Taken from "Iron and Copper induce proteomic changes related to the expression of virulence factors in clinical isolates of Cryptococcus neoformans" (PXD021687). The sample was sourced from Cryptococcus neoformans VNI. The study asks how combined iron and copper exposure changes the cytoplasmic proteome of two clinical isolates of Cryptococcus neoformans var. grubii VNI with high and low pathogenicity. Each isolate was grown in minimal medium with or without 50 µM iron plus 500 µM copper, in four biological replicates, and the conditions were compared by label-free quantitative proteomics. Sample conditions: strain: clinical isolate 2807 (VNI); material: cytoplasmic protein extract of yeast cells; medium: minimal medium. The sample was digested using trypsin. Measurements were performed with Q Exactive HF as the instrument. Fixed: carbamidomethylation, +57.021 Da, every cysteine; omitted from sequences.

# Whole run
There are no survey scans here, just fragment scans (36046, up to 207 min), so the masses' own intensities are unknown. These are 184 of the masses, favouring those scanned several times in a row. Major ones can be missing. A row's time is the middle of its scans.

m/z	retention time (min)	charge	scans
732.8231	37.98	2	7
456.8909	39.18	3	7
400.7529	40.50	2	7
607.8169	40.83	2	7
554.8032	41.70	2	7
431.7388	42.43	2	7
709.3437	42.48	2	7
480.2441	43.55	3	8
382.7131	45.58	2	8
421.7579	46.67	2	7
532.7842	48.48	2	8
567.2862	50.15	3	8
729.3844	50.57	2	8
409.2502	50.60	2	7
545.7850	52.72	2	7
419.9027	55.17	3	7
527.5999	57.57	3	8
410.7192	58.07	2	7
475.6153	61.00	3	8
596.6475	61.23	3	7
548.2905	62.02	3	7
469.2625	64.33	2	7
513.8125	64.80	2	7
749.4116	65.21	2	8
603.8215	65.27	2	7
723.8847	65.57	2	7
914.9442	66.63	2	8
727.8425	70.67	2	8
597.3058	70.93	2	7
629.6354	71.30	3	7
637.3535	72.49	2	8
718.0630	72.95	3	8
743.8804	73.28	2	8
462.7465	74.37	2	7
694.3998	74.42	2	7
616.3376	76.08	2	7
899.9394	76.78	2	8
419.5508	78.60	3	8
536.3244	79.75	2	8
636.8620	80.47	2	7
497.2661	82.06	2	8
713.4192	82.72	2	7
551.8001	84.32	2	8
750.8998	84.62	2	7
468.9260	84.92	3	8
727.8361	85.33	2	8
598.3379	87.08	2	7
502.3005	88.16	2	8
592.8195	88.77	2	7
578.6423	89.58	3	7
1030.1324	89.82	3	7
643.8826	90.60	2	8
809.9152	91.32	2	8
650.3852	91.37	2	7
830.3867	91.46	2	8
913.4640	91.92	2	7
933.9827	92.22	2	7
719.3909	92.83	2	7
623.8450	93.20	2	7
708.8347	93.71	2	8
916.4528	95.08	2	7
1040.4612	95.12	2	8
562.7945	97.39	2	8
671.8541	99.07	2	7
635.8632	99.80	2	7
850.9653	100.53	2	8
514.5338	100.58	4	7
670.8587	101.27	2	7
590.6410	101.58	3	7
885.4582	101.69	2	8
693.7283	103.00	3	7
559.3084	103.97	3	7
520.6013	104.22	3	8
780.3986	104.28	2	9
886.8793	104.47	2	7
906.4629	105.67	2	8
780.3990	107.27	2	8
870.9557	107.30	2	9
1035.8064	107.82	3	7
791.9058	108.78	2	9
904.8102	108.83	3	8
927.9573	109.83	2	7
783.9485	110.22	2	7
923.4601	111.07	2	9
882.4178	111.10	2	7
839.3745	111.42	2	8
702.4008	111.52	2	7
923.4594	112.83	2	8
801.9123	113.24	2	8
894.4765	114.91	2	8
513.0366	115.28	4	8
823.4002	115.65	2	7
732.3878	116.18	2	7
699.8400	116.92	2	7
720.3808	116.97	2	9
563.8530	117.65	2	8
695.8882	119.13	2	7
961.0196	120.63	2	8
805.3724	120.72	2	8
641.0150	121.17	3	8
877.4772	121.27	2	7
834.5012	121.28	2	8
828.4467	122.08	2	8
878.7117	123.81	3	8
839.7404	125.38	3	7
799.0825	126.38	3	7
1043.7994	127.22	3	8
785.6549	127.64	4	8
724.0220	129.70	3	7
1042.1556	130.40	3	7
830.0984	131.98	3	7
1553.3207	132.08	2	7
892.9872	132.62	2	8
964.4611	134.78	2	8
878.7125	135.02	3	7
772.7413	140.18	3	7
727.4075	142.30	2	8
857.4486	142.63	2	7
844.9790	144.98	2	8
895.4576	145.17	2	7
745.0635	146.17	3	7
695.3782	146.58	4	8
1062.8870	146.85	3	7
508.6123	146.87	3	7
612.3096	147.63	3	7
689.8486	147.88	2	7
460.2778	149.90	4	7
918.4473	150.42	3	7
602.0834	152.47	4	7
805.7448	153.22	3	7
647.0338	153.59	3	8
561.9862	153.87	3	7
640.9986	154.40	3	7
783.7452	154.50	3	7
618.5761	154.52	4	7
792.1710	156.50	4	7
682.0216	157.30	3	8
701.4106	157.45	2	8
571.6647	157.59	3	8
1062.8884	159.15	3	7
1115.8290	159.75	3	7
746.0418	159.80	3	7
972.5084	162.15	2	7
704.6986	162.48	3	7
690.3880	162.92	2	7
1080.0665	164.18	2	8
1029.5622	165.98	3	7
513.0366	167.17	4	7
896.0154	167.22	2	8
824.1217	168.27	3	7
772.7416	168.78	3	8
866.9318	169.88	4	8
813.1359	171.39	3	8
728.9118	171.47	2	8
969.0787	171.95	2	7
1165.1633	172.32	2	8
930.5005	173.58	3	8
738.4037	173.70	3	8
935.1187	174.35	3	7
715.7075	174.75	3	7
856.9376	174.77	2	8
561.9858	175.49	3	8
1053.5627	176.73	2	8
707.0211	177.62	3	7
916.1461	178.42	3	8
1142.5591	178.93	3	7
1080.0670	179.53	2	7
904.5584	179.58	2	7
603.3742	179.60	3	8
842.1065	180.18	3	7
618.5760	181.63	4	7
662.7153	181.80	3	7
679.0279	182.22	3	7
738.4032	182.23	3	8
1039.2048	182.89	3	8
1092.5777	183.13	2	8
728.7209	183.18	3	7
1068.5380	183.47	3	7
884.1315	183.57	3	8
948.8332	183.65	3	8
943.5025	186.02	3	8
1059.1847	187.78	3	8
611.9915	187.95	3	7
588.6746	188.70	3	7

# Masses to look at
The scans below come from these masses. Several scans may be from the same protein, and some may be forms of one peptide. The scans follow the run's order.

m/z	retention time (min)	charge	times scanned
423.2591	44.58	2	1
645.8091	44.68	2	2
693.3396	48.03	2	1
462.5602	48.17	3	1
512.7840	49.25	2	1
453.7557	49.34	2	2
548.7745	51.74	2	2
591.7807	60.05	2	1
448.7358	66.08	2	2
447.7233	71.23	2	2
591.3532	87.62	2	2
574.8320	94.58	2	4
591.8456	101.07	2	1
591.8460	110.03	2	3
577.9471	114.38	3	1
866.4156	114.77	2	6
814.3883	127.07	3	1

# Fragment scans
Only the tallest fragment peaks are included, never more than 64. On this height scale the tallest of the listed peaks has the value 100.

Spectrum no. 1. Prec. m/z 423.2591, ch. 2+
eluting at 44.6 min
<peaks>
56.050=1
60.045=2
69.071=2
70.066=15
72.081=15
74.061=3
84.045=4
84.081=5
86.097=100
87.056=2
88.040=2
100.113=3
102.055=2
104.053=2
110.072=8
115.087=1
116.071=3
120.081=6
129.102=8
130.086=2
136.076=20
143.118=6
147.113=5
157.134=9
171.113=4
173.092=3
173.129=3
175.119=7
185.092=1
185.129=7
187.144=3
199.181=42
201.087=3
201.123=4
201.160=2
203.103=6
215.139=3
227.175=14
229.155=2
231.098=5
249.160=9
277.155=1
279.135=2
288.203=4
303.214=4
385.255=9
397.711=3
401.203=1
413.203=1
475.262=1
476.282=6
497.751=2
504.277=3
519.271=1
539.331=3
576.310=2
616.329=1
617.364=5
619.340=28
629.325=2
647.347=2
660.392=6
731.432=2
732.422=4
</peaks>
Annotation: 175.12 -> y1; 288.20 -> y2; 476.28 -> y4; 619.34 -> y5; 732.42 -> y6; 227.18 -> b2; 199.18 -> a2; 187.14 -> internal-TL-CO; 203.10 -> internal-E(+14.02)S-CO; 215.14 -> internal-TL; 231.10 -> internal-E(+14.02)S; 60.05 -> imm S; 74.06 -> imm T; 86.10 -> imm L/I
First choice: IIE(+14.02)STLR
Match confidence: fairly confident, 90%
Lower-ranked matches: nothing close
Protein: homocitrate synthase (CNAG_00992, J9VTV3)

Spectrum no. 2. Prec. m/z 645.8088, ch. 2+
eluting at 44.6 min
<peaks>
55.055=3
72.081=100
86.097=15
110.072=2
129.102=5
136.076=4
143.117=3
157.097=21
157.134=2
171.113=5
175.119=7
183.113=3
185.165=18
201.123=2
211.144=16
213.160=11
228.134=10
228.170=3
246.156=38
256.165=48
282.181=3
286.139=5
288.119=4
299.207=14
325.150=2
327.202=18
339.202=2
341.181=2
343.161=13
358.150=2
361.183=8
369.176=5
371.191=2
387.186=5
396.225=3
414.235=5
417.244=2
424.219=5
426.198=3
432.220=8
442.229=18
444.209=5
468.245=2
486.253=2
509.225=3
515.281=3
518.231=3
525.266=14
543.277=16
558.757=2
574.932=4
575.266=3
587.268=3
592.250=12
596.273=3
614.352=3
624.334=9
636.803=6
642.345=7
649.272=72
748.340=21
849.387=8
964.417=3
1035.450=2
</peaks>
Annotation: 175.12 -> y1; 246.16 -> y2; 361.18 -> y3; 432.22 -> y4; 592.25 -> y5; 649.27 -> y6; 748.34 -> y7; 849.39 -> y8; 964.42 -> y9; 1035.45 -> y10; 518.23 -> y10²⁺; 596.27 -> y12²⁺; 157.10 -> b2; 256.17 -> b3; 327.20 -> b4; 442.23 -> b5; 543.28 -> b6; 642.35 -> b7; 509.23 -> y10-H2O²⁺; 558.76 -> y11-H2O²⁺; 587.27 -> y12-H2O²⁺; 424.22 -> b5-H2O; 525.27 -> b6-H2O; 624.33 -> b7-H2O; 129.10 -> a2; 228.17 -> a3; 299.21 -> a4; 414.24 -> a5; 515.28 -> a6; 614.35 -> a7; 636.80 -> precursor-H2O²⁺; 143.12 -> internal-VA-CO; 171.11 -> internal-VA; 183.11 -> internal-TV-H2O; 201.12 -> internal-TV; 228.13 -> internal-GVA; 286.14 -> internal-VAD; 288.12 -> internal-ADT; 343.16 -> internal-GVAD; 387.19 -> internal-VADT; 72.08 -> imm V
First choice: VGVADTVGCADAR
Match confidence: confident, 99%
Lower-ranked matches: nothing close
Protein: homocitrate synthase (CNAG_00992, J9VTV3)

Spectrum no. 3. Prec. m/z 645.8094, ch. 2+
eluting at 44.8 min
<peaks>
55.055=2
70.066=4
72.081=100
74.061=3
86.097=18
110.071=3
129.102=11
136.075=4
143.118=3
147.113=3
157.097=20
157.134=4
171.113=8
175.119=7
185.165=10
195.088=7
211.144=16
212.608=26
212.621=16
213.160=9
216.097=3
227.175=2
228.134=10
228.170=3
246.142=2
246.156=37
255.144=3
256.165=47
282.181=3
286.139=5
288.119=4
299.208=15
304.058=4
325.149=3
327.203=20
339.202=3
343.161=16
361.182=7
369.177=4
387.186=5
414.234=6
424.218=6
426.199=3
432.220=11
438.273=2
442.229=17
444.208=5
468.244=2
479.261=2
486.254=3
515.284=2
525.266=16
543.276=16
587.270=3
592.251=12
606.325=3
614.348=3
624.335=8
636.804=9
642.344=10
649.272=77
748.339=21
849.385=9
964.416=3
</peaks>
Same precursor as scan 2 and at about the same time. The peaks in common include that scan's y2, y3, y4, y5, y6, y7, y8 and y9.
Annotation: 175.12 -> y1; 246.16 -> y2; 361.18 -> y3; 432.22 -> y4; 592.25 -> y5; 649.27 -> y6; 748.34 -> y7; 849.39 -> y8; 964.42 -> y9; 157.10 -> b2; 256.17 -> b3; 327.20 -> b4; 442.23 -> b5; 543.28 -> b6; 642.34 -> b7; 587.27 -> y12-H2O²⁺; 424.22 -> b5-H2O; 525.27 -> b6-H2O; 624.34 -> b7-H2O; 129.10 -> a2; 228.17 -> a3; 299.21 -> a4; 414.23 -> a5; 515.28 -> a6; 614.35 -> a7; 636.80 -> precursor-H2O²⁺; 143.12 -> internal-VA-CO; 171.11 -> internal-VA; 228.13 -> internal-GVA; 286.14 -> internal-VAD; 288.12 -> internal-ADT; 343.16 -> internal-GVAD; 387.19 -> internal-VADT; 72.08 -> imm V; 74.06 -> imm T
First choice: VGVADTVGCADAR
Match confidence: confident, 99%
Lower-ranked matches: nothing close
Protein: homocitrate synthase (CNAG_00992, J9VTV3)

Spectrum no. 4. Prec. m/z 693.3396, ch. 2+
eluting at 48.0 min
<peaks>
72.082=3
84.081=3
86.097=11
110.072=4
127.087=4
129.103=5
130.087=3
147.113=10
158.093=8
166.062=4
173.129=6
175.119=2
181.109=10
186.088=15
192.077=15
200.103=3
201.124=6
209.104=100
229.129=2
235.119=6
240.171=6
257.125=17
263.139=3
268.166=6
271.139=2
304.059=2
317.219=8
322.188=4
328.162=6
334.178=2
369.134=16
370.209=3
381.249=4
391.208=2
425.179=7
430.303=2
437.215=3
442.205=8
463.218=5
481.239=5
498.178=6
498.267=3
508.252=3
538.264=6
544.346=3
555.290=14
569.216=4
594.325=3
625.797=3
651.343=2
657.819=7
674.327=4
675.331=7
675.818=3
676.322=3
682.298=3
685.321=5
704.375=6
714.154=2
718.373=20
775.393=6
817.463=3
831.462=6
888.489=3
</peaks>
Annotation: 147.11 -> y1; 317.22 -> y3; 430.30 -> y4; 544.35 -> y5; 704.38 -> y6; 817.46 -> y7; 657.82 -> y11²⁺; 209.10 -> b2; 369.13 -> b3; 498.18 -> b4; 569.22 -> b5; 682.30 -> b6; 129.10 -> y1-H2O; 130.09 -> y1-NH3; 181.11 -> a2; 84.08 -> imm K-NH3; 86.10 -> imm L/I; 110.07 -> imm H
First choice: AHCEAICNLGLK
Match confidence: confident, 99%
Lower-ranked matches: nothing close
Protein: homocitrate synthase (CNAG_00992, J9VTV3)

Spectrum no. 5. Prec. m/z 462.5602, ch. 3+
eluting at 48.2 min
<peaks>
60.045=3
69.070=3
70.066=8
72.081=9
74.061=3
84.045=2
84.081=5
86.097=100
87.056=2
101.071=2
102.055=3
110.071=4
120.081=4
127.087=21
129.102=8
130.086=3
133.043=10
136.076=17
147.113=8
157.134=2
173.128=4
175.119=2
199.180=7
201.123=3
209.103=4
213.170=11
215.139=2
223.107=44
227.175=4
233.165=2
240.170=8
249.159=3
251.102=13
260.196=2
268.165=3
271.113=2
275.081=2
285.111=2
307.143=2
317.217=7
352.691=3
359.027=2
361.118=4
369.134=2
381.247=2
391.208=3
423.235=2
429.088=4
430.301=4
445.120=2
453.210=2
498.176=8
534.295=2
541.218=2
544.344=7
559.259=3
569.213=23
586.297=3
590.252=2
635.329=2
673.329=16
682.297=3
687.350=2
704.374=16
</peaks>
The same neutral mass as scan 4, at another charge and at about the same time. The peaks in common include scan 4's b4, b5, b6, y1, y3, y4, y5 and y6.
Annotation: 147.11 -> y1; 74.06 -> y1²⁺; 260.20 -> y2; 317.22 -> y3; 430.30 -> y4; 544.34 -> y5; 704.37 -> y6; 352.69 -> y6²⁺; 209.10 -> b2; 369.13 -> b3; 498.18 -> b4; 569.21 -> b5; 285.11 -> b5²⁺; 682.30 -> b6; 129.10 -> y1-H2O; 130.09 -> y1-NH3; 687.35 -> y6-NH3; 541.22 -> a5; 275.08 -> internal-CN; 361.12 -> internal-CEA; 84.05 -> imm E-H2O; 84.08 -> imm K-NH3; 86.10 -> imm L/I; 87.06 -> imm N; 102.06 -> imm E; 110.07 -> imm H; 133.04 -> imm C(cam)
First choice: AHCEAICNLGLK
Match confidence: confident, 99%
Lower-ranked matches: nothing close
Protein: homocitrate synthase (CNAG_00992, J9VTV3)

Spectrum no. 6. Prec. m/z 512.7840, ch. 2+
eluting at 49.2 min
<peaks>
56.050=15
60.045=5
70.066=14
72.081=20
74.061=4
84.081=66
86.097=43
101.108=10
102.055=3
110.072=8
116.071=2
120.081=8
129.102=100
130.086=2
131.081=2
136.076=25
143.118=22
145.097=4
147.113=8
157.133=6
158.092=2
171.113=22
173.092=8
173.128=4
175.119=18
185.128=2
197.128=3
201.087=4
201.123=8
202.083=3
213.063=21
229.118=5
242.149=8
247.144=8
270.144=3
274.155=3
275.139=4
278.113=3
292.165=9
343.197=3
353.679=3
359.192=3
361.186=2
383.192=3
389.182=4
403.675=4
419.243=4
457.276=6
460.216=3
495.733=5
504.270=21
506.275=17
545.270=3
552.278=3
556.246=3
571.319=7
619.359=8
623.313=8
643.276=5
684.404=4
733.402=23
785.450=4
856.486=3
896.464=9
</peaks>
Annotation: 175.12 -> y1; 419.24 -> y3; 506.28 -> y4; 619.36 -> y5; 733.40 -> y6; 896.46 -> y7; 292.17 -> b2; 158.09 -> y1-NH3; 274.16 -> b2-H2O; 275.14 -> b2-NH3; 389.18 -> b3-NH3; 101.11 -> a1; 504.27 -> precursor-NH3²⁺; 60.05 -> imm S; 84.08 -> imm K-NH3; 86.10 -> imm L/I; 136.08 -> imm Y
First choice: KYNLSMLR
Match confidence: confident, 99%
Lower-ranked matches: nothing close
Protein: homocitrate synthase (CNAG_00992, J9VTV3)

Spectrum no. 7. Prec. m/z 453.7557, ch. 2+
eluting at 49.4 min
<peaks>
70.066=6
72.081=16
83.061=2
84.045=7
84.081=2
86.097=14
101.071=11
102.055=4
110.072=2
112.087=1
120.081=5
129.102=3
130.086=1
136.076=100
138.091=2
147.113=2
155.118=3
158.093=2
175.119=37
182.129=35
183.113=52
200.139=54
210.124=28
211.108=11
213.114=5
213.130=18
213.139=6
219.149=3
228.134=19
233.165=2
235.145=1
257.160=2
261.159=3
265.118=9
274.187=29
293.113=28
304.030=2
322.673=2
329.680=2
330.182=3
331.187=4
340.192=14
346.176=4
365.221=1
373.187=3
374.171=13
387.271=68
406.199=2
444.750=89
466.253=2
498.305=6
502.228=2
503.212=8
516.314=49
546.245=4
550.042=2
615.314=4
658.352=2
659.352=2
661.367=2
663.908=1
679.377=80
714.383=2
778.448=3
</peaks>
Annotation: 175.12 -> y1; 274.19 -> y2; 387.27 -> y3; 516.31 -> y4; 679.38 -> y5; 340.19 -> y5²⁺; 778.45 -> y6; 228.13 -> b2; 158.09 -> y1-NH3; 257.16 -> y2-NH3; 498.31 -> y4-H2O; 661.37 -> y5-H2O; 331.19 -> y5-H2O²⁺; 210.12 -> b2-H2O; 211.11 -> b2-NH3; 373.19 -> b3-H2O; 374.17 -> b3-NH3; 502.23 -> b4-H2O; 503.21 -> b4-NH3; 615.31 -> b5-H2O; 714.38 -> b6-H2O; 101.07 -> a1; 200.14 -> a2; 444.75 -> precursor-H2O²⁺; 265.12 -> internal-YE-CO; 293.11 -> internal-YE; 406.20 -> internal-YEL; 72.08 -> imm V; 84.05 -> imm E-H2O; 86.10 -> imm L/I; 102.06 -> imm E; 112.09 -> imm R-NH3; 136.08 -> imm Y
First choice: QVYELVR
Match confidence: confident, 99%
Lower-ranked matches: nothing close
Protein: homocitrate synthase (CNAG_00992, J9VTV3)

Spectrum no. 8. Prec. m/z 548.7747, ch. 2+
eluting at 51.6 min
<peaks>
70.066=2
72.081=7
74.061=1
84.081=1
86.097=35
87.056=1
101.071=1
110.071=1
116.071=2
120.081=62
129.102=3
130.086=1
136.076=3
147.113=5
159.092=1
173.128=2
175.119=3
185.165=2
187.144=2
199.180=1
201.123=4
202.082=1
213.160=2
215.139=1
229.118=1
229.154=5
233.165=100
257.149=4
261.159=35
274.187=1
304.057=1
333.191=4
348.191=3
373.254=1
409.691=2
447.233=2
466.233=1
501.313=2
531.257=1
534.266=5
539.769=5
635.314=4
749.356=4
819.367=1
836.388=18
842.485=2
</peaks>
Annotation: 147.11 -> y1; 333.19 -> y2; 447.23 -> y3; 534.27 -> y4; 635.31 -> y5; 749.36 -> y6; 836.39 -> y7; 261.16 -> b2; 348.19 -> b3; 129.10 -> y1-H2O; 130.09 -> y1-NH3; 819.37 -> y7-NH3; 409.69 -> y7-H2O²⁺; 466.23 -> y8-H2O²⁺; 233.17 -> a2; 539.77 -> precursor-H2O²⁺; 173.13 -> internal-LS-CO; 201.12 -> internal-LS; 202.08 -> internal-SN; 74.06 -> imm T; 84.08 -> imm K-NH3; 86.10 -> imm L/I; 87.06 -> imm N; 120.08 -> imm F; 159.09 -> imm W
First choice: FLSNTSNWK
Match confidence: confident, 99%
Lower-ranked matches: nothing close
Protein: homocitrate synthase (CNAG_00992, J9VTV3)

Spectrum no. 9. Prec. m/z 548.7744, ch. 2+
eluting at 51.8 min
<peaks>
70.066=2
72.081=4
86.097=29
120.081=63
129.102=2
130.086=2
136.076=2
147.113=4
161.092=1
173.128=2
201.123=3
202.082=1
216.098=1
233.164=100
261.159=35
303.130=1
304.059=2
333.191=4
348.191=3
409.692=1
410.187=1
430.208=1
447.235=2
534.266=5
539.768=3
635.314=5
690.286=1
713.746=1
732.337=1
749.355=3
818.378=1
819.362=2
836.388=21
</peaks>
The same precursor as scan 8 and at about the same time. The peaks in common include that scan's b3, y1, y2, y3, y4, y5, y6 and y7.
Annotation: 147.11 -> y1; 333.19 -> y2; 447.24 -> y3; 534.27 -> y4; 635.31 -> y5; 749.36 -> y6; 836.39 -> y7; 261.16 -> b2; 348.19 -> b3; 129.10 -> y1-H2O; 130.09 -> y1-NH3; 430.21 -> y3-NH3; 732.34 -> y6-NH3; 818.38 -> y7-H2O; 819.36 -> y7-NH3; 409.69 -> y7-H2O²⁺; 410.19 -> y7-NH3²⁺; 233.16 -> a2; 539.77 -> precursor-H2O²⁺; 173.13 -> internal-LS-CO; 201.12 -> internal-LS; 202.08 -> internal-SN; 216.10 -> internal-NT; 303.13 -> internal-SNT; 86.10 -> imm L/I; 120.08 -> imm F
First choice: FLSNTSNWK
Match confidence: confident, 99%
Lower-ranked matches: nothing close
Protein: homocitrate synthase (CNAG_00992, J9VTV3)

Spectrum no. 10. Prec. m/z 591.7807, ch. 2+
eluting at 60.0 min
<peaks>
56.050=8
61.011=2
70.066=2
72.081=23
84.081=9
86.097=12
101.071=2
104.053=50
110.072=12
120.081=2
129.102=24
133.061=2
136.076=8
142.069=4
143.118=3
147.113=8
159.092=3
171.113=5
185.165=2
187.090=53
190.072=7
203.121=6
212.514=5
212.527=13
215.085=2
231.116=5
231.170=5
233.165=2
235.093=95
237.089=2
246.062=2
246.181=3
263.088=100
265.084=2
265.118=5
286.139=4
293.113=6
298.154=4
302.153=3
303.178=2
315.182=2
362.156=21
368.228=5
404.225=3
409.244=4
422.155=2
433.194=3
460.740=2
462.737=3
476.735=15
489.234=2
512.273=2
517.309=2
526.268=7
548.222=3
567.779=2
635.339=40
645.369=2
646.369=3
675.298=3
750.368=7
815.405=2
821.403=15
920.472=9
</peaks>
Annotation: 147.11 -> y1; 246.18 -> y2; 409.24 -> y3; 635.34 -> y5; 750.37 -> y6; 821.40 -> y7; 920.47 -> y8; 460.74 -> y8²⁺; 263.09 -> b2; 362.16 -> b3; 433.19 -> b4; 548.22 -> b5; 129.10 -> y1-H2O; 235.09 -> a2; 143.12 -> internal-VA-CO; 171.11 -> internal-VA; 203.12 -> internal-MV-CO; 231.12 -> internal-MV; 286.14 -> internal-VAD; 302.15 -> internal-MVA; 489.23 -> internal-PEYV; 70.07 -> imm P; 72.08 -> imm V; 84.08 -> imm K-NH3; 104.05 -> imm M; 136.08 -> imm Y
First choice: MMVADPEYVK
Match confidence: confident, 99%
Lower-ranked matches: nothing close
Protein: homocitrate synthase (CNAG_00992, J9VTV3)
Probable co-eluting peptide: YEELQITAGR, charge 2, m/z 590.30; its peaks: 293.11 -> b2; 303.18 -> y3; 404.23 -> y4; 422.16 -> b3; 517.31 -> y5; 645.37 -> y6

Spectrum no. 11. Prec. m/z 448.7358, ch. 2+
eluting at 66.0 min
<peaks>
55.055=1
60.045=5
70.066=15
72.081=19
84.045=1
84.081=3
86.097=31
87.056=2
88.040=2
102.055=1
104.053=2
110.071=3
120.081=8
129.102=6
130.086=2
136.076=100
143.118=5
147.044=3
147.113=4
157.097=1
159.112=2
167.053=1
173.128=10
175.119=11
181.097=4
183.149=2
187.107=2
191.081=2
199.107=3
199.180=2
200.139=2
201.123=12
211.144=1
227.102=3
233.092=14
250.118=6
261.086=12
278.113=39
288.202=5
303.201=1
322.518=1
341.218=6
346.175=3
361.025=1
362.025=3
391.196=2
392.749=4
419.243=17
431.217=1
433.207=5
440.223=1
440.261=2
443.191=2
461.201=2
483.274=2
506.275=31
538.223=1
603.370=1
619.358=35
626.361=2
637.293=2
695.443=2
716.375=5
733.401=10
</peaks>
Compared with scan 6, this peptide measures about 128.10 Da lighter. Shared peaks include that scan's y1, y3, y4, y5 and y6.
Annotation: 175.12 -> y1; 288.20 -> y2; 419.24 -> y3; 506.28 -> y4; 619.36 -> y5; 733.40 -> y6; 278.11 -> b2; 391.20 -> b3; 716.38 -> y6-NH3; 261.09 -> b2-NH3; 461.20 -> b4-NH3; 250.12 -> a2; 440.22 -> precursor-NH3²⁺; 173.13 -> internal-LS-CO; 201.12 -> internal-LS; 60.05 -> imm S; 86.10 -> imm L/I; 87.06 -> imm N; 104.05 -> imm M; 136.08 -> imm Y
First choice: YNLSMLR
Match confidence: confident, 99%
Lower-ranked matches: nothing close
Protein: homocitrate synthase (CNAG_00992, J9VTV3)
Probable co-eluting peptide: DIDHGVVSPELSVHGVK, charge 4, m/z 447.74; its peaks: 147.11 -> y1; 303.20 -> y3; 440.26 -> y4; 538.22 -> b5; 626.36 -> y6; 637.29 -> b6

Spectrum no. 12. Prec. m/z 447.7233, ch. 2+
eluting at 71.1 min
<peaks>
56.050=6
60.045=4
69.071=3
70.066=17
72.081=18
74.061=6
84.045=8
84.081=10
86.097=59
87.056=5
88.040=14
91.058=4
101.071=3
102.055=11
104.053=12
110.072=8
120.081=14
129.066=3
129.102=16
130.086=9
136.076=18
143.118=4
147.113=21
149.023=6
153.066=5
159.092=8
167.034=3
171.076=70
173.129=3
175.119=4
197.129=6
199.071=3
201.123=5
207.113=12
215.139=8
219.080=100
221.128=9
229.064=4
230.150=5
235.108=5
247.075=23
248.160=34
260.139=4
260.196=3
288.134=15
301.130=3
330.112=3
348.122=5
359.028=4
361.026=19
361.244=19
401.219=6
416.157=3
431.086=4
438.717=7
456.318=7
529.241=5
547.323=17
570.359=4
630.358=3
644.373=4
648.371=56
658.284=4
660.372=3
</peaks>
Annotation: 147.11 -> y1; 248.16 -> y2; 361.24 -> y3; 547.32 -> y4; 648.37 -> y5; 247.08 -> b2; 348.12 -> b3; 129.10 -> y1-H2O; 130.09 -> y1-NH3; 230.15 -> y2-H2O; 630.36 -> y5-H2O; 229.06 -> b2-H2O; 330.11 -> b3-H2O; 88.04 -> a1; 219.08 -> a2; 438.72 -> precursor-H2O²⁺; 197.13 -> internal-IT-H2O; 215.14 -> internal-IT; 260.14 -> internal-TW-CO; 288.13 -> internal-TW; 401.22 -> internal-TWI; 74.06 -> imm T; 84.08 -> imm K-NH3; 86.10 -> imm L/I; 104.05 -> imm M; 159.09 -> imm W
First choice: DMTWITK
Match confidence: confident, 99%
Lower-ranked matches: nothing close
Protein: homocitrate synthase (CNAG_00992, J9VTV3)

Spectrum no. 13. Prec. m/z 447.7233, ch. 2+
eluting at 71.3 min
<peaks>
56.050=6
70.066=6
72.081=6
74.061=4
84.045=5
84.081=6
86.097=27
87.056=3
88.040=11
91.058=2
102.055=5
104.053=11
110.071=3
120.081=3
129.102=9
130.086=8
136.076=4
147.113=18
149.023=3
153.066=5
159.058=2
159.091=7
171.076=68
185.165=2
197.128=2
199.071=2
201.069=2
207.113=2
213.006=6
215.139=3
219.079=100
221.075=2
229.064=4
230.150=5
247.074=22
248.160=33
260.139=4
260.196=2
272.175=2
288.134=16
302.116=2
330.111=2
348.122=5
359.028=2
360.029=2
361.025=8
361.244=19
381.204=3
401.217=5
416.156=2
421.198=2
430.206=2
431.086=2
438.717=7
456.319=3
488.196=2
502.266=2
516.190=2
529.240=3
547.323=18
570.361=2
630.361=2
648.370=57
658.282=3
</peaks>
The same precursor as scan 12 and at about the same time. The peaks in common include that scan's b2, b3, y1, y2, y3, y4 and y5.
Annotation: 147.11 -> y1; 248.16 -> y2; 361.24 -> y3; 547.32 -> y4; 648.37 -> y5; 247.07 -> b2; 348.12 -> b3; 129.10 -> y1-H2O; 130.09 -> y1-NH3; 230.15 -> y2-H2O; 630.36 -> y5-H2O; 381.20 -> y6-H2O²⁺; 229.06 -> b2-H2O; 330.11 -> b3-H2O; 516.19 -> b4-H2O; 88.04 -> a1; 219.08 -> a2; 438.72 -> precursor-H2O²⁺; 197.13 -> internal-IT-H2O; 215.14 -> internal-IT; 260.14 -> internal-TW-CO; 288.13 -> internal-TW; 401.22 -> internal-TWI; 502.27 -> internal-TWIT; 74.06 -> imm T; 84.08 -> imm K-NH3; 86.10 -> imm L/I; 104.05 -> imm M; 159.09 -> imm W
First choice: DMTWITK
Match confidence: confident, 99%
Lower-ranked matches: nothing close
Protein: homocitrate synthase (CNAG_00992, J9VTV3)

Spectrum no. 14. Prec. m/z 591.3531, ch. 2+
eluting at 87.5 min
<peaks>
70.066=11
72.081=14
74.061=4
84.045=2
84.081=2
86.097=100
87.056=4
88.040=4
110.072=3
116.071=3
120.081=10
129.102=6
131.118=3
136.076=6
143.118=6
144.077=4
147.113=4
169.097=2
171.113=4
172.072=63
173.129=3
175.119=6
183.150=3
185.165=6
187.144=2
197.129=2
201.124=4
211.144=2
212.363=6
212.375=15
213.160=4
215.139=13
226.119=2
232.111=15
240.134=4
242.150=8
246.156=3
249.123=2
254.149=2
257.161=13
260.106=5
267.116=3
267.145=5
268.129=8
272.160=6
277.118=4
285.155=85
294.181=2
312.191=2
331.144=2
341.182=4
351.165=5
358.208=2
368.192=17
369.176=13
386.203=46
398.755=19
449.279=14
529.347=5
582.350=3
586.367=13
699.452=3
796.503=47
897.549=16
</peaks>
Annotation: 175.12 -> y1; 246.16 -> y2; 529.35 -> y5; 586.37 -> y6; 699.45 -> y7; 796.50 -> y8; 398.76 -> y8²⁺; 897.55 -> y9; 449.28 -> y9²⁺; 172.07 -> b2; 285.16 -> b3; 386.20 -> b4; 267.15 -> b3-H2O; 268.13 -> b3-NH3; 368.19 -> b4-H2O; 369.18 -> b4-NH3; 87.06 -> a1; 144.08 -> a2; 257.16 -> a3; 358.21 -> a4; 582.35 -> precursor-H2O²⁺; 143.12 -> internal-GI-CO; 171.11 -> internal-GI; 183.15 -> internal-PL-CO; 187.14 -> internal-IT-CO; 197.13 -> internal-IT-H2O; 211.14 -> internal-PL; 215.14 -> internal-IT; 254.15 -> internal-GIT-H2O; 272.16 -> internal-GIT; 294.18 -> internal-ITP-H2O; 312.19 -> internal-ITP; 70.07 -> imm P; 74.06 -> imm T; 86.10 -> imm L/I
First choice: NGITPLGGLIAR
Match confidence: confident, 99%
Lower-ranked matches: nothing close
Protein: homocitrate synthase (CNAG_00992, J9VTV3)

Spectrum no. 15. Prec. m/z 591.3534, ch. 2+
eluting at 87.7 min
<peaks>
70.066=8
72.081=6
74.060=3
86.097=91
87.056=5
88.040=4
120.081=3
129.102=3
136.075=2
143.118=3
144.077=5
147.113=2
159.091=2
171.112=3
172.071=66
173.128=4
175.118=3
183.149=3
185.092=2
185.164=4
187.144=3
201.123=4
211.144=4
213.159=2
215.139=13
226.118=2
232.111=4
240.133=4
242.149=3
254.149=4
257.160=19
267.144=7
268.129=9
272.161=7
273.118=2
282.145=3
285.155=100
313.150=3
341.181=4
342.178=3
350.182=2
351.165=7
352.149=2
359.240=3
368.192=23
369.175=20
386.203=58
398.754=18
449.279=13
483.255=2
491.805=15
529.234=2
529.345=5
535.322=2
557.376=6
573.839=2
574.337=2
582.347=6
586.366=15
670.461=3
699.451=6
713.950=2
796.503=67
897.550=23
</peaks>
The same precursor as scan 14 and at about the same time. Shared peaks include scan 14's y1, y5, y6, y7, y8, y8²⁺, y9 and y9²⁺.
Annotation: 175.12 -> y1; 359.24 -> y3; 529.35 -> y5; 586.37 -> y6; 699.45 -> y7; 796.50 -> y8; 398.75 -> y8²⁺; 897.55 -> y9; 449.28 -> y9²⁺; 172.07 -> b2; 285.16 -> b3; 386.20 -> b4; 483.26 -> b5; 267.14 -> b3-H2O; 268.13 -> b3-NH3; 368.19 -> b4-H2O; 369.18 -> b4-NH3; 87.06 -> a1; 144.08 -> a2; 257.16 -> a3; 582.35 -> precursor-H2O²⁺; 143.12 -> internal-GI-CO; 171.11 -> internal-GI; 183.15 -> internal-PL-CO; 187.14 -> internal-IT-CO; 211.14 -> internal-PL; 215.14 -> internal-IT; 254.15 -> internal-GIT-H2O; 272.16 -> internal-GIT; 70.07 -> imm P; 74.06 -> imm T; 86.10 -> imm L/I
First choice: NGITPLGGLIAR
Match confidence: confident, 99%
Lower-ranked matches: nothing close
Protein: homocitrate synthase (CNAG_00992, J9VTV3)

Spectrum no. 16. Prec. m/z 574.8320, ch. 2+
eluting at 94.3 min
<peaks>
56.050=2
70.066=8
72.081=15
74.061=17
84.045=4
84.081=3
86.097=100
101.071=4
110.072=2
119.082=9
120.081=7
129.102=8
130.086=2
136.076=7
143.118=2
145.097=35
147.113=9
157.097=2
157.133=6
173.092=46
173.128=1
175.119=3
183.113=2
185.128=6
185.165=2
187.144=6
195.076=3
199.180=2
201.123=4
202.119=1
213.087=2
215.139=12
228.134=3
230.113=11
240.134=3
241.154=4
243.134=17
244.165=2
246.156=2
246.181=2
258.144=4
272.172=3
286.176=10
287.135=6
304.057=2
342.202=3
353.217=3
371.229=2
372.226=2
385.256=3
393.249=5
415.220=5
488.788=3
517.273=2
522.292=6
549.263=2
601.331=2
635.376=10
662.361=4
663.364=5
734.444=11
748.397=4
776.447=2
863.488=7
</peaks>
Annotation: 147.11 -> y1; 246.18 -> y2; 393.25 -> y3; 522.29 -> y4; 635.38 -> y5; 734.44 -> y6; 863.49 -> y7; 488.79 -> y8²⁺; 173.09 -> b2; 286.18 -> b3; 415.22 -> b4; 129.10 -> y1-H2O; 130.09 -> y1-NH3; 74.06 -> a1; 145.10 -> a2; 157.13 -> internal-AI-CO; 185.13 -> internal-AI; 215.14 -> internal-IE-CO; 243.13 -> internal-IE; 342.20 -> internal-IEV; 72.08 -> imm V; 84.05 -> imm E-H2O; 84.08 -> imm K-NH3; 86.10 -> imm L/I; 120.08 -> imm F
First choice: TAIEVIEFVK
Match confidence: confident, 99%
Lower-ranked matches: nothing close
Protein: homocitrate synthase (CNAG_00992, J9VTV3)

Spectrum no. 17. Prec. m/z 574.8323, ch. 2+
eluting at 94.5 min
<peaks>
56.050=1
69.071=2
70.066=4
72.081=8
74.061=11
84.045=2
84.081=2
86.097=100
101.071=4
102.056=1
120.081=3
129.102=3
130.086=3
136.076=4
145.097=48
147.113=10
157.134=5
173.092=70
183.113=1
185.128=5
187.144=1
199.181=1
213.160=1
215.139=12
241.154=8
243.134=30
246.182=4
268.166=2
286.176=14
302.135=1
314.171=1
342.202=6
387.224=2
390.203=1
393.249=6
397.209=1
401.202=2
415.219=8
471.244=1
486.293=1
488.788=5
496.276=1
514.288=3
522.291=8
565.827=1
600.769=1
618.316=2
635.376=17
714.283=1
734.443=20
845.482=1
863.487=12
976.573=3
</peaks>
Same precursor as scan 16 and at about the same time. Shared peaks include that scan's y1, y2, y3, y4, y5, y6, y7 and y8²⁺.
Annotation: 147.11 -> y1; 246.18 -> y2; 393.25 -> y3; 522.29 -> y4; 635.38 -> y5; 734.44 -> y6; 863.49 -> y7; 976.57 -> y8; 488.79 -> y8²⁺; 173.09 -> b2; 286.18 -> b3; 415.22 -> b4; 514.29 -> b5; 129.10 -> y1-H2O; 130.09 -> y1-NH3; 845.48 -> y7-H2O; 268.17 -> b3-H2O; 397.21 -> b4-H2O; 496.28 -> b5-H2O; 74.06 -> a1; 145.10 -> a2; 387.22 -> a4; 486.29 -> a5; 565.83 -> precursor-H2O²⁺; 157.13 -> internal-AI-CO; 185.13 -> internal-AI; 213.16 -> internal-VI; 215.14 -> internal-IE-CO; 243.13 -> internal-IE; 314.17 -> internal-AIE; 342.20 -> internal-IEV; 390.20 -> internal-IEF; 471.24 -> internal-EVIE; 72.08 -> imm V; 84.05 -> imm E-H2O; 84.08 -> imm K-NH3; 86.10 -> imm L/I; 102.06 -> imm E; 120.08 -> imm F
First choice: TAIEVIEFVK
Match confidence: confident, 99%
Lower-ranked matches: nothing close
Protein: homocitrate synthase (CNAG_00992, J9VTV3)

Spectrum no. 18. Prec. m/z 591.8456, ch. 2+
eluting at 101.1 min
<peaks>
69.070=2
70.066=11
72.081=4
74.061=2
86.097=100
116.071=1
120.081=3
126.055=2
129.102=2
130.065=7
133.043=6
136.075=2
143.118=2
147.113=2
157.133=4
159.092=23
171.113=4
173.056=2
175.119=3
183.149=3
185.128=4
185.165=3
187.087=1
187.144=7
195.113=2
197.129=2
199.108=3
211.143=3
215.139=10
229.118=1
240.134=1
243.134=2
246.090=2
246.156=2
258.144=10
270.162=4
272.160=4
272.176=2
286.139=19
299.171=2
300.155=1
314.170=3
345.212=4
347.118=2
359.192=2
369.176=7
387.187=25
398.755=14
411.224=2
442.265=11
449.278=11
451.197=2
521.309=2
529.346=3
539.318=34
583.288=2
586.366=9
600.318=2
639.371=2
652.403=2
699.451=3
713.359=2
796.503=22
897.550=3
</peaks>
Compared with scan 15, the neutral mass is about 0.98 Da heavier. The peaks in common include scan 15's y1, y5, y6, y7, y8, y8²⁺, y9 and y9²⁺. Moved by the same mass: scan 15's b2 to 173.06, b3 to 286.14, b4 to 387.19.
Annotation: 175.12 -> y1; 246.16 -> y2; 529.35 -> y5; 586.37 -> y6; 699.45 -> y7; 796.50 -> y8; 398.76 -> y8²⁺; 897.55 -> y9; 449.28 -> y9²⁺; 173.06 -> b2; 286.14 -> b3; 387.19 -> b4; 369.18 -> b4-H2O; 258.14 -> a3; 359.19 -> a4; 143.12 -> internal-GI-CO; 157.13 -> internal-IA-CO; 171.11 -> internal-GI; 183.15 -> internal-PL-CO; 185.13 -> internal-IA; 187.14 -> internal-IT-CO; 197.13 -> internal-IT-H2O; 199.11 -> internal-TP; 211.14 -> internal-PL; 215.14 -> internal-IT; 272.16 -> internal-GIT; 70.07 -> imm P; 74.06 -> imm T; 86.10 -> imm L/I
First choice: N(+0.98)GITPLGGLIAR
Match confidence: confident, 98%
Lower-ranked matches: nothing close
Protein: homocitrate synthase (CNAG_00992, J9VTV3)

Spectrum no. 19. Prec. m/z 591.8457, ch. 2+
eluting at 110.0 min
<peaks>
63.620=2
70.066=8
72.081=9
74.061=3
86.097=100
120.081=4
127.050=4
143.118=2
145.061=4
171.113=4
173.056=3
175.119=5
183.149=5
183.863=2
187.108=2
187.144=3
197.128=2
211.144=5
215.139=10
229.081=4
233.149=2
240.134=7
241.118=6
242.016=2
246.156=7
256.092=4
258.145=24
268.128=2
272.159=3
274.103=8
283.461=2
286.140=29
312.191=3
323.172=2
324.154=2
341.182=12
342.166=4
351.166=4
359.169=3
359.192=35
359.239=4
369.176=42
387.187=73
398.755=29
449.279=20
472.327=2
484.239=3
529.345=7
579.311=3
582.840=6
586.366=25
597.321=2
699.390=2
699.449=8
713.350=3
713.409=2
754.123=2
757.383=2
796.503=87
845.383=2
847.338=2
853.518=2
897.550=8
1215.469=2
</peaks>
Same precursor as scan 18, but 9 min later. The peaks in common include scan 18's y2, y5, y6, y7, y8, y8²⁺, y9 and y9²⁺.
Annotation: 175.12 -> y1; 246.16 -> y2; 359.24 -> y3; 472.33 -> y4; 529.35 -> y5; 586.37 -> y6; 699.45 -> y7; 796.50 -> y8; 398.76 -> y8²⁺; 897.55 -> y9; 449.28 -> y9²⁺; 173.06 -> b2; 286.14 -> b3; 387.19 -> b4; 484.24 -> b5; 597.32 -> b6; 268.13 -> b3-H2O; 369.18 -> b4-H2O; 579.31 -> b6-H2O; 145.06 -> a2; 258.15 -> a3; 359.19 -> a4; 582.84 -> precursor-H2O²⁺; 143.12 -> internal-GI-CO; 171.11 -> internal-GI; 183.15 -> internal-PL-CO; 187.14 -> internal-IT-CO; 197.13 -> internal-IT-H2O; 211.14 -> internal-PL; 215.14 -> internal-IT; 272.16 -> internal-GIT; 312.19 -> internal-ITP; 70.07 -> imm P; 74.06 -> imm T; 86.10 -> imm L/I
First choice: N(+0.98)GITPLGGLIAR
Match confidence: confident, 99%
Lower-ranked matches: nothing close
Protein: homocitrate synthase (CNAG_00992, J9VTV3)

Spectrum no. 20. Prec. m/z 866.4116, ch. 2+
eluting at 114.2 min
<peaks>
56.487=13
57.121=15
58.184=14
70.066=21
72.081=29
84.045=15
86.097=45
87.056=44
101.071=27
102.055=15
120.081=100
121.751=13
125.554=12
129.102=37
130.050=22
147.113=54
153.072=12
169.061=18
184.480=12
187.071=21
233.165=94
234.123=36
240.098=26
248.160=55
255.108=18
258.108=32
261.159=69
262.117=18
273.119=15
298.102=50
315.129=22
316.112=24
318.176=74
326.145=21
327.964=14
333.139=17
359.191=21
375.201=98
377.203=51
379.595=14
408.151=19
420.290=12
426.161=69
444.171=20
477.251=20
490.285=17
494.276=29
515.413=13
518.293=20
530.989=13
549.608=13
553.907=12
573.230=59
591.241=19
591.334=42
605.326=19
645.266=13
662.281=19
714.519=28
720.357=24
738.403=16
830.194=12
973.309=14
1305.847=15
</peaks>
Annotation: 147.11 -> y1; 248.16 -> y2; 377.20 -> y3; 490.29 -> y4; 591.33 -> y5; 738.40 -> y6; 187.07 -> b2; 316.11 -> b3; 444.17 -> b4; 591.24 -> b5; 662.28 -> b6; 129.10 -> y1-H2O; 359.19 -> y3-H2O; 169.06 -> b2-H2O; 298.10 -> b3-H2O; 426.16 -> b4-H2O; 573.23 -> b5-H2O; 102.06 -> a1; 315.13 -> internal-GEQ; 84.05 -> imm E-H2O; 86.10 -> imm L/I; 87.06 -> imm N; 101.07 -> imm Q; 120.08 -> imm F
First choice: EGEQFANAFFTLETK
Match confidence: confident, 99%
Lower-ranked matches: nothing close
Protein: homocitrate synthase (CNAG_00992, J9VTV3)
Probable co-eluting peptide: FLNFFNNIDSTVGNK, charge 2, m/z 865.43; its peaks: 261.16 -> b2; 318.18 -> y3; 375.20 -> b3; 518.29 -> y5; 605.33 -> y6

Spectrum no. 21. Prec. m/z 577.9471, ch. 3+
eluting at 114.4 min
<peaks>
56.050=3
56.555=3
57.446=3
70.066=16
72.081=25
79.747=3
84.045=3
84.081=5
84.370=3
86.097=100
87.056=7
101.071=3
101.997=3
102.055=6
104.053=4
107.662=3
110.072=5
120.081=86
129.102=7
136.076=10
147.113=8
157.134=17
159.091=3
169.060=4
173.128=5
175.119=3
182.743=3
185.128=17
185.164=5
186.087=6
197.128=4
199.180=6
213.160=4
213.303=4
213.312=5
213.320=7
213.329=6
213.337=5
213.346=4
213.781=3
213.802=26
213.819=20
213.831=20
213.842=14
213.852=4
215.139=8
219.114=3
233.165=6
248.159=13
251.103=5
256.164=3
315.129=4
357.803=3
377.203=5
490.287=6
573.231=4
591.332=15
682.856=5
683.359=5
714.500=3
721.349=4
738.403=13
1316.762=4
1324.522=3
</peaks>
Same neutral mass as scan 20, in a different charge state and at about the same time. Recurring here: that scan's y1, y2, y3, y4, y5 and y6.
Annotation: 147.11 -> y1; 248.16 -> y2; 377.20 -> y3; 490.29 -> y4; 591.33 -> y5; 738.40 -> y6; 129.10 -> y1-H2O; 169.06 -> b2-H2O; 573.23 -> b5-H2O; 102.06 -> a1; 186.09 -> internal-AN; 197.13 -> internal-TL-H2O; 215.14 -> internal-TL; 219.11 -> internal-FA; 315.13 -> internal-GEQ; 84.05 -> imm E-H2O; 84.08 -> imm K-NH3; 86.10 -> imm L/I; 87.06 -> imm N; 101.07 -> imm Q; 120.08 -> imm F
First choice: EGEQFANAFFTLETK
Match confidence: fairly confident, 90%
Lower-ranked matches: nothing close
Protein: homocitrate synthase (CNAG_00992, J9VTV3)

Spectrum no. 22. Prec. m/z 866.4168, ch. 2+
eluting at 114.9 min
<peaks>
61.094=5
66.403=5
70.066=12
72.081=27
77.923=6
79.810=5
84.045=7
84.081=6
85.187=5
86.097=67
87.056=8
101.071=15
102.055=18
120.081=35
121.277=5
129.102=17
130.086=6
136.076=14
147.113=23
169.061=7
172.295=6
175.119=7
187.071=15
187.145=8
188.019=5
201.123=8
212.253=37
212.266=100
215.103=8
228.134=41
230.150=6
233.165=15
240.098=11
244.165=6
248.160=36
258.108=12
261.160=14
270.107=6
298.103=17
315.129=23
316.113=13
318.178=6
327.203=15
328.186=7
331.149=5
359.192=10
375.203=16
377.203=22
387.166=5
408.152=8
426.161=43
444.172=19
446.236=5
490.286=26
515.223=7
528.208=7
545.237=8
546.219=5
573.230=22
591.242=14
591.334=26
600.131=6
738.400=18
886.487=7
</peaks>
Same neutral mass as scan 21, at another charge and at about the same time. Recurring here: that scan's y1, y2, y3, y4, y5 and y6.
Annotation: 147.11 -> y1; 248.16 -> y2; 377.20 -> y3; 490.29 -> y4; 591.33 -> y5; 738.40 -> y6; 187.07 -> b2; 316.11 -> b3; 444.17 -> b4; 591.24 -> b5; 129.10 -> y1-H2O; 130.09 -> y1-NH3; 230.15 -> y2-H2O; 359.19 -> y3-H2O; 169.06 -> b2-H2O; 298.10 -> b3-H2O; 426.16 -> b4-H2O; 573.23 -> b5-H2O; 102.06 -> a1; 240.10 -> internal-EQ-H2O; 258.11 -> internal-EQ; 315.13 -> internal-GEQ; 84.05 -> imm E-H2O; 84.08 -> imm K-NH3; 86.10 -> imm L/I; 87.06 -> imm N; 101.07 -> imm Q; 120.08 -> imm F
First choice: EGEQFANAFFTLETK
Match confidence: confident, 99%
Lower-ranked matches: nothing close
Protein: homocitrate synthase (CNAG_00992, J9VTV3)

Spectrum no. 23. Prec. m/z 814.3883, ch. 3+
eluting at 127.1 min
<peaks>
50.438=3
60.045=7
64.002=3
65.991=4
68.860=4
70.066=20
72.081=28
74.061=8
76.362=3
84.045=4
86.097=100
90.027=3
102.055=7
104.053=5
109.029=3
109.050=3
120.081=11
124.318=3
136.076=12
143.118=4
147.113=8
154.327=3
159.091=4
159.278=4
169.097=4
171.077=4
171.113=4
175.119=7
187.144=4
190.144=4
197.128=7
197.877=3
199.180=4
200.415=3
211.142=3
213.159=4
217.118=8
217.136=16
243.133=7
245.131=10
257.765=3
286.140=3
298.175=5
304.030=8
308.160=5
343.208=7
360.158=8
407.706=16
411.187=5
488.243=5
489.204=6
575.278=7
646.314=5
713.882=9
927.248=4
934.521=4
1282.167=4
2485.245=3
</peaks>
Annotation: 175.12 -> y1; 488.24 -> y4; 575.28 -> y5; 646.31 -> y6; 407.71 -> y8²⁺; 245.13 -> b2; 360.16 -> b3; 489.20 -> b4; 217.14 -> a2; 169.10 -> internal-PA; 243.13 -> internal-IE; 286.14 -> internal-GVE; 60.05 -> imm S; 70.07 -> imm P; 72.08 -> imm V; 74.06 -> imm T; 84.05 -> imm E-H2O; 86.10 -> imm L/I; 102.06 -> imm E; 104.05 -> imm M; 120.08 -> imm F; 136.08 -> imm Y
First choice: MLDEFGVEYIELTSPAASPESR
Match confidence: fairly confident, 90%
Lower-ranked matches: nothing close
Protein: homocitrate synthase (CNAG_00992, J9VTV3)

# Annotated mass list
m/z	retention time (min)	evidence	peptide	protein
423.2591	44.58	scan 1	IIE(+14.02)STLR	homocitrate synthase (J9VTV3)
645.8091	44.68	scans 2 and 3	VGVADTVGCADAR	homocitrate synthase (J9VTV3)
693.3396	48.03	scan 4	AHCEAICNLGLK	homocitrate synthase (J9VTV3)
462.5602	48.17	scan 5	AHCEAICNLGLK	homocitrate synthase (J9VTV3)
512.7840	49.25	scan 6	KYNLSMLR	homocitrate synthase (J9VTV3)
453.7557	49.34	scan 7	QVYELVR	homocitrate synthase (J9VTV3)
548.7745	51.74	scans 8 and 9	FLSNTSNWK	homocitrate synthase (J9VTV3)
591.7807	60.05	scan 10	MMVADPEYVK	homocitrate synthase (J9VTV3)
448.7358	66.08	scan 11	YNLSMLR	homocitrate synthase (J9VTV3)
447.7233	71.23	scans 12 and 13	DMTWITK	homocitrate synthase (J9VTV3)
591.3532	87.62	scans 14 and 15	NGITPLGGLIAR	homocitrate synthase (J9VTV3)
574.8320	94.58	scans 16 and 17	TAIEVIEFVK	homocitrate synthase (J9VTV3)
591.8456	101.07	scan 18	N(+0.98)GITPLGGLIAR	homocitrate synthase (J9VTV3)
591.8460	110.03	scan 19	N(+0.98)GITPLGGLIAR	homocitrate synthase (J9VTV3)
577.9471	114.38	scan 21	EGEQFANAFFTLETK	homocitrate synthase (J9VTV3)
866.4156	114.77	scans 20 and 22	EGEQFANAFFTLETK	homocitrate synthase (J9VTV3)
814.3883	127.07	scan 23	MLDEFGVEYIELTSPAASPESR	homocitrate synthase (J9VTV3)

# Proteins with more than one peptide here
- Scans 1, 2, 3, 4, 5, 6, 7, 8, 9, 10, 11, 12, 13, 14, 15, 16, 17, 18, 19, 20, 21, 22 and 23: 13 peptides of homocitrate synthase (CNAG_00992, J9VTV3). These scans cover residues 62-92, 98-131, 175-191, 227-246, 293-314 and 316-323 of its 489 residues.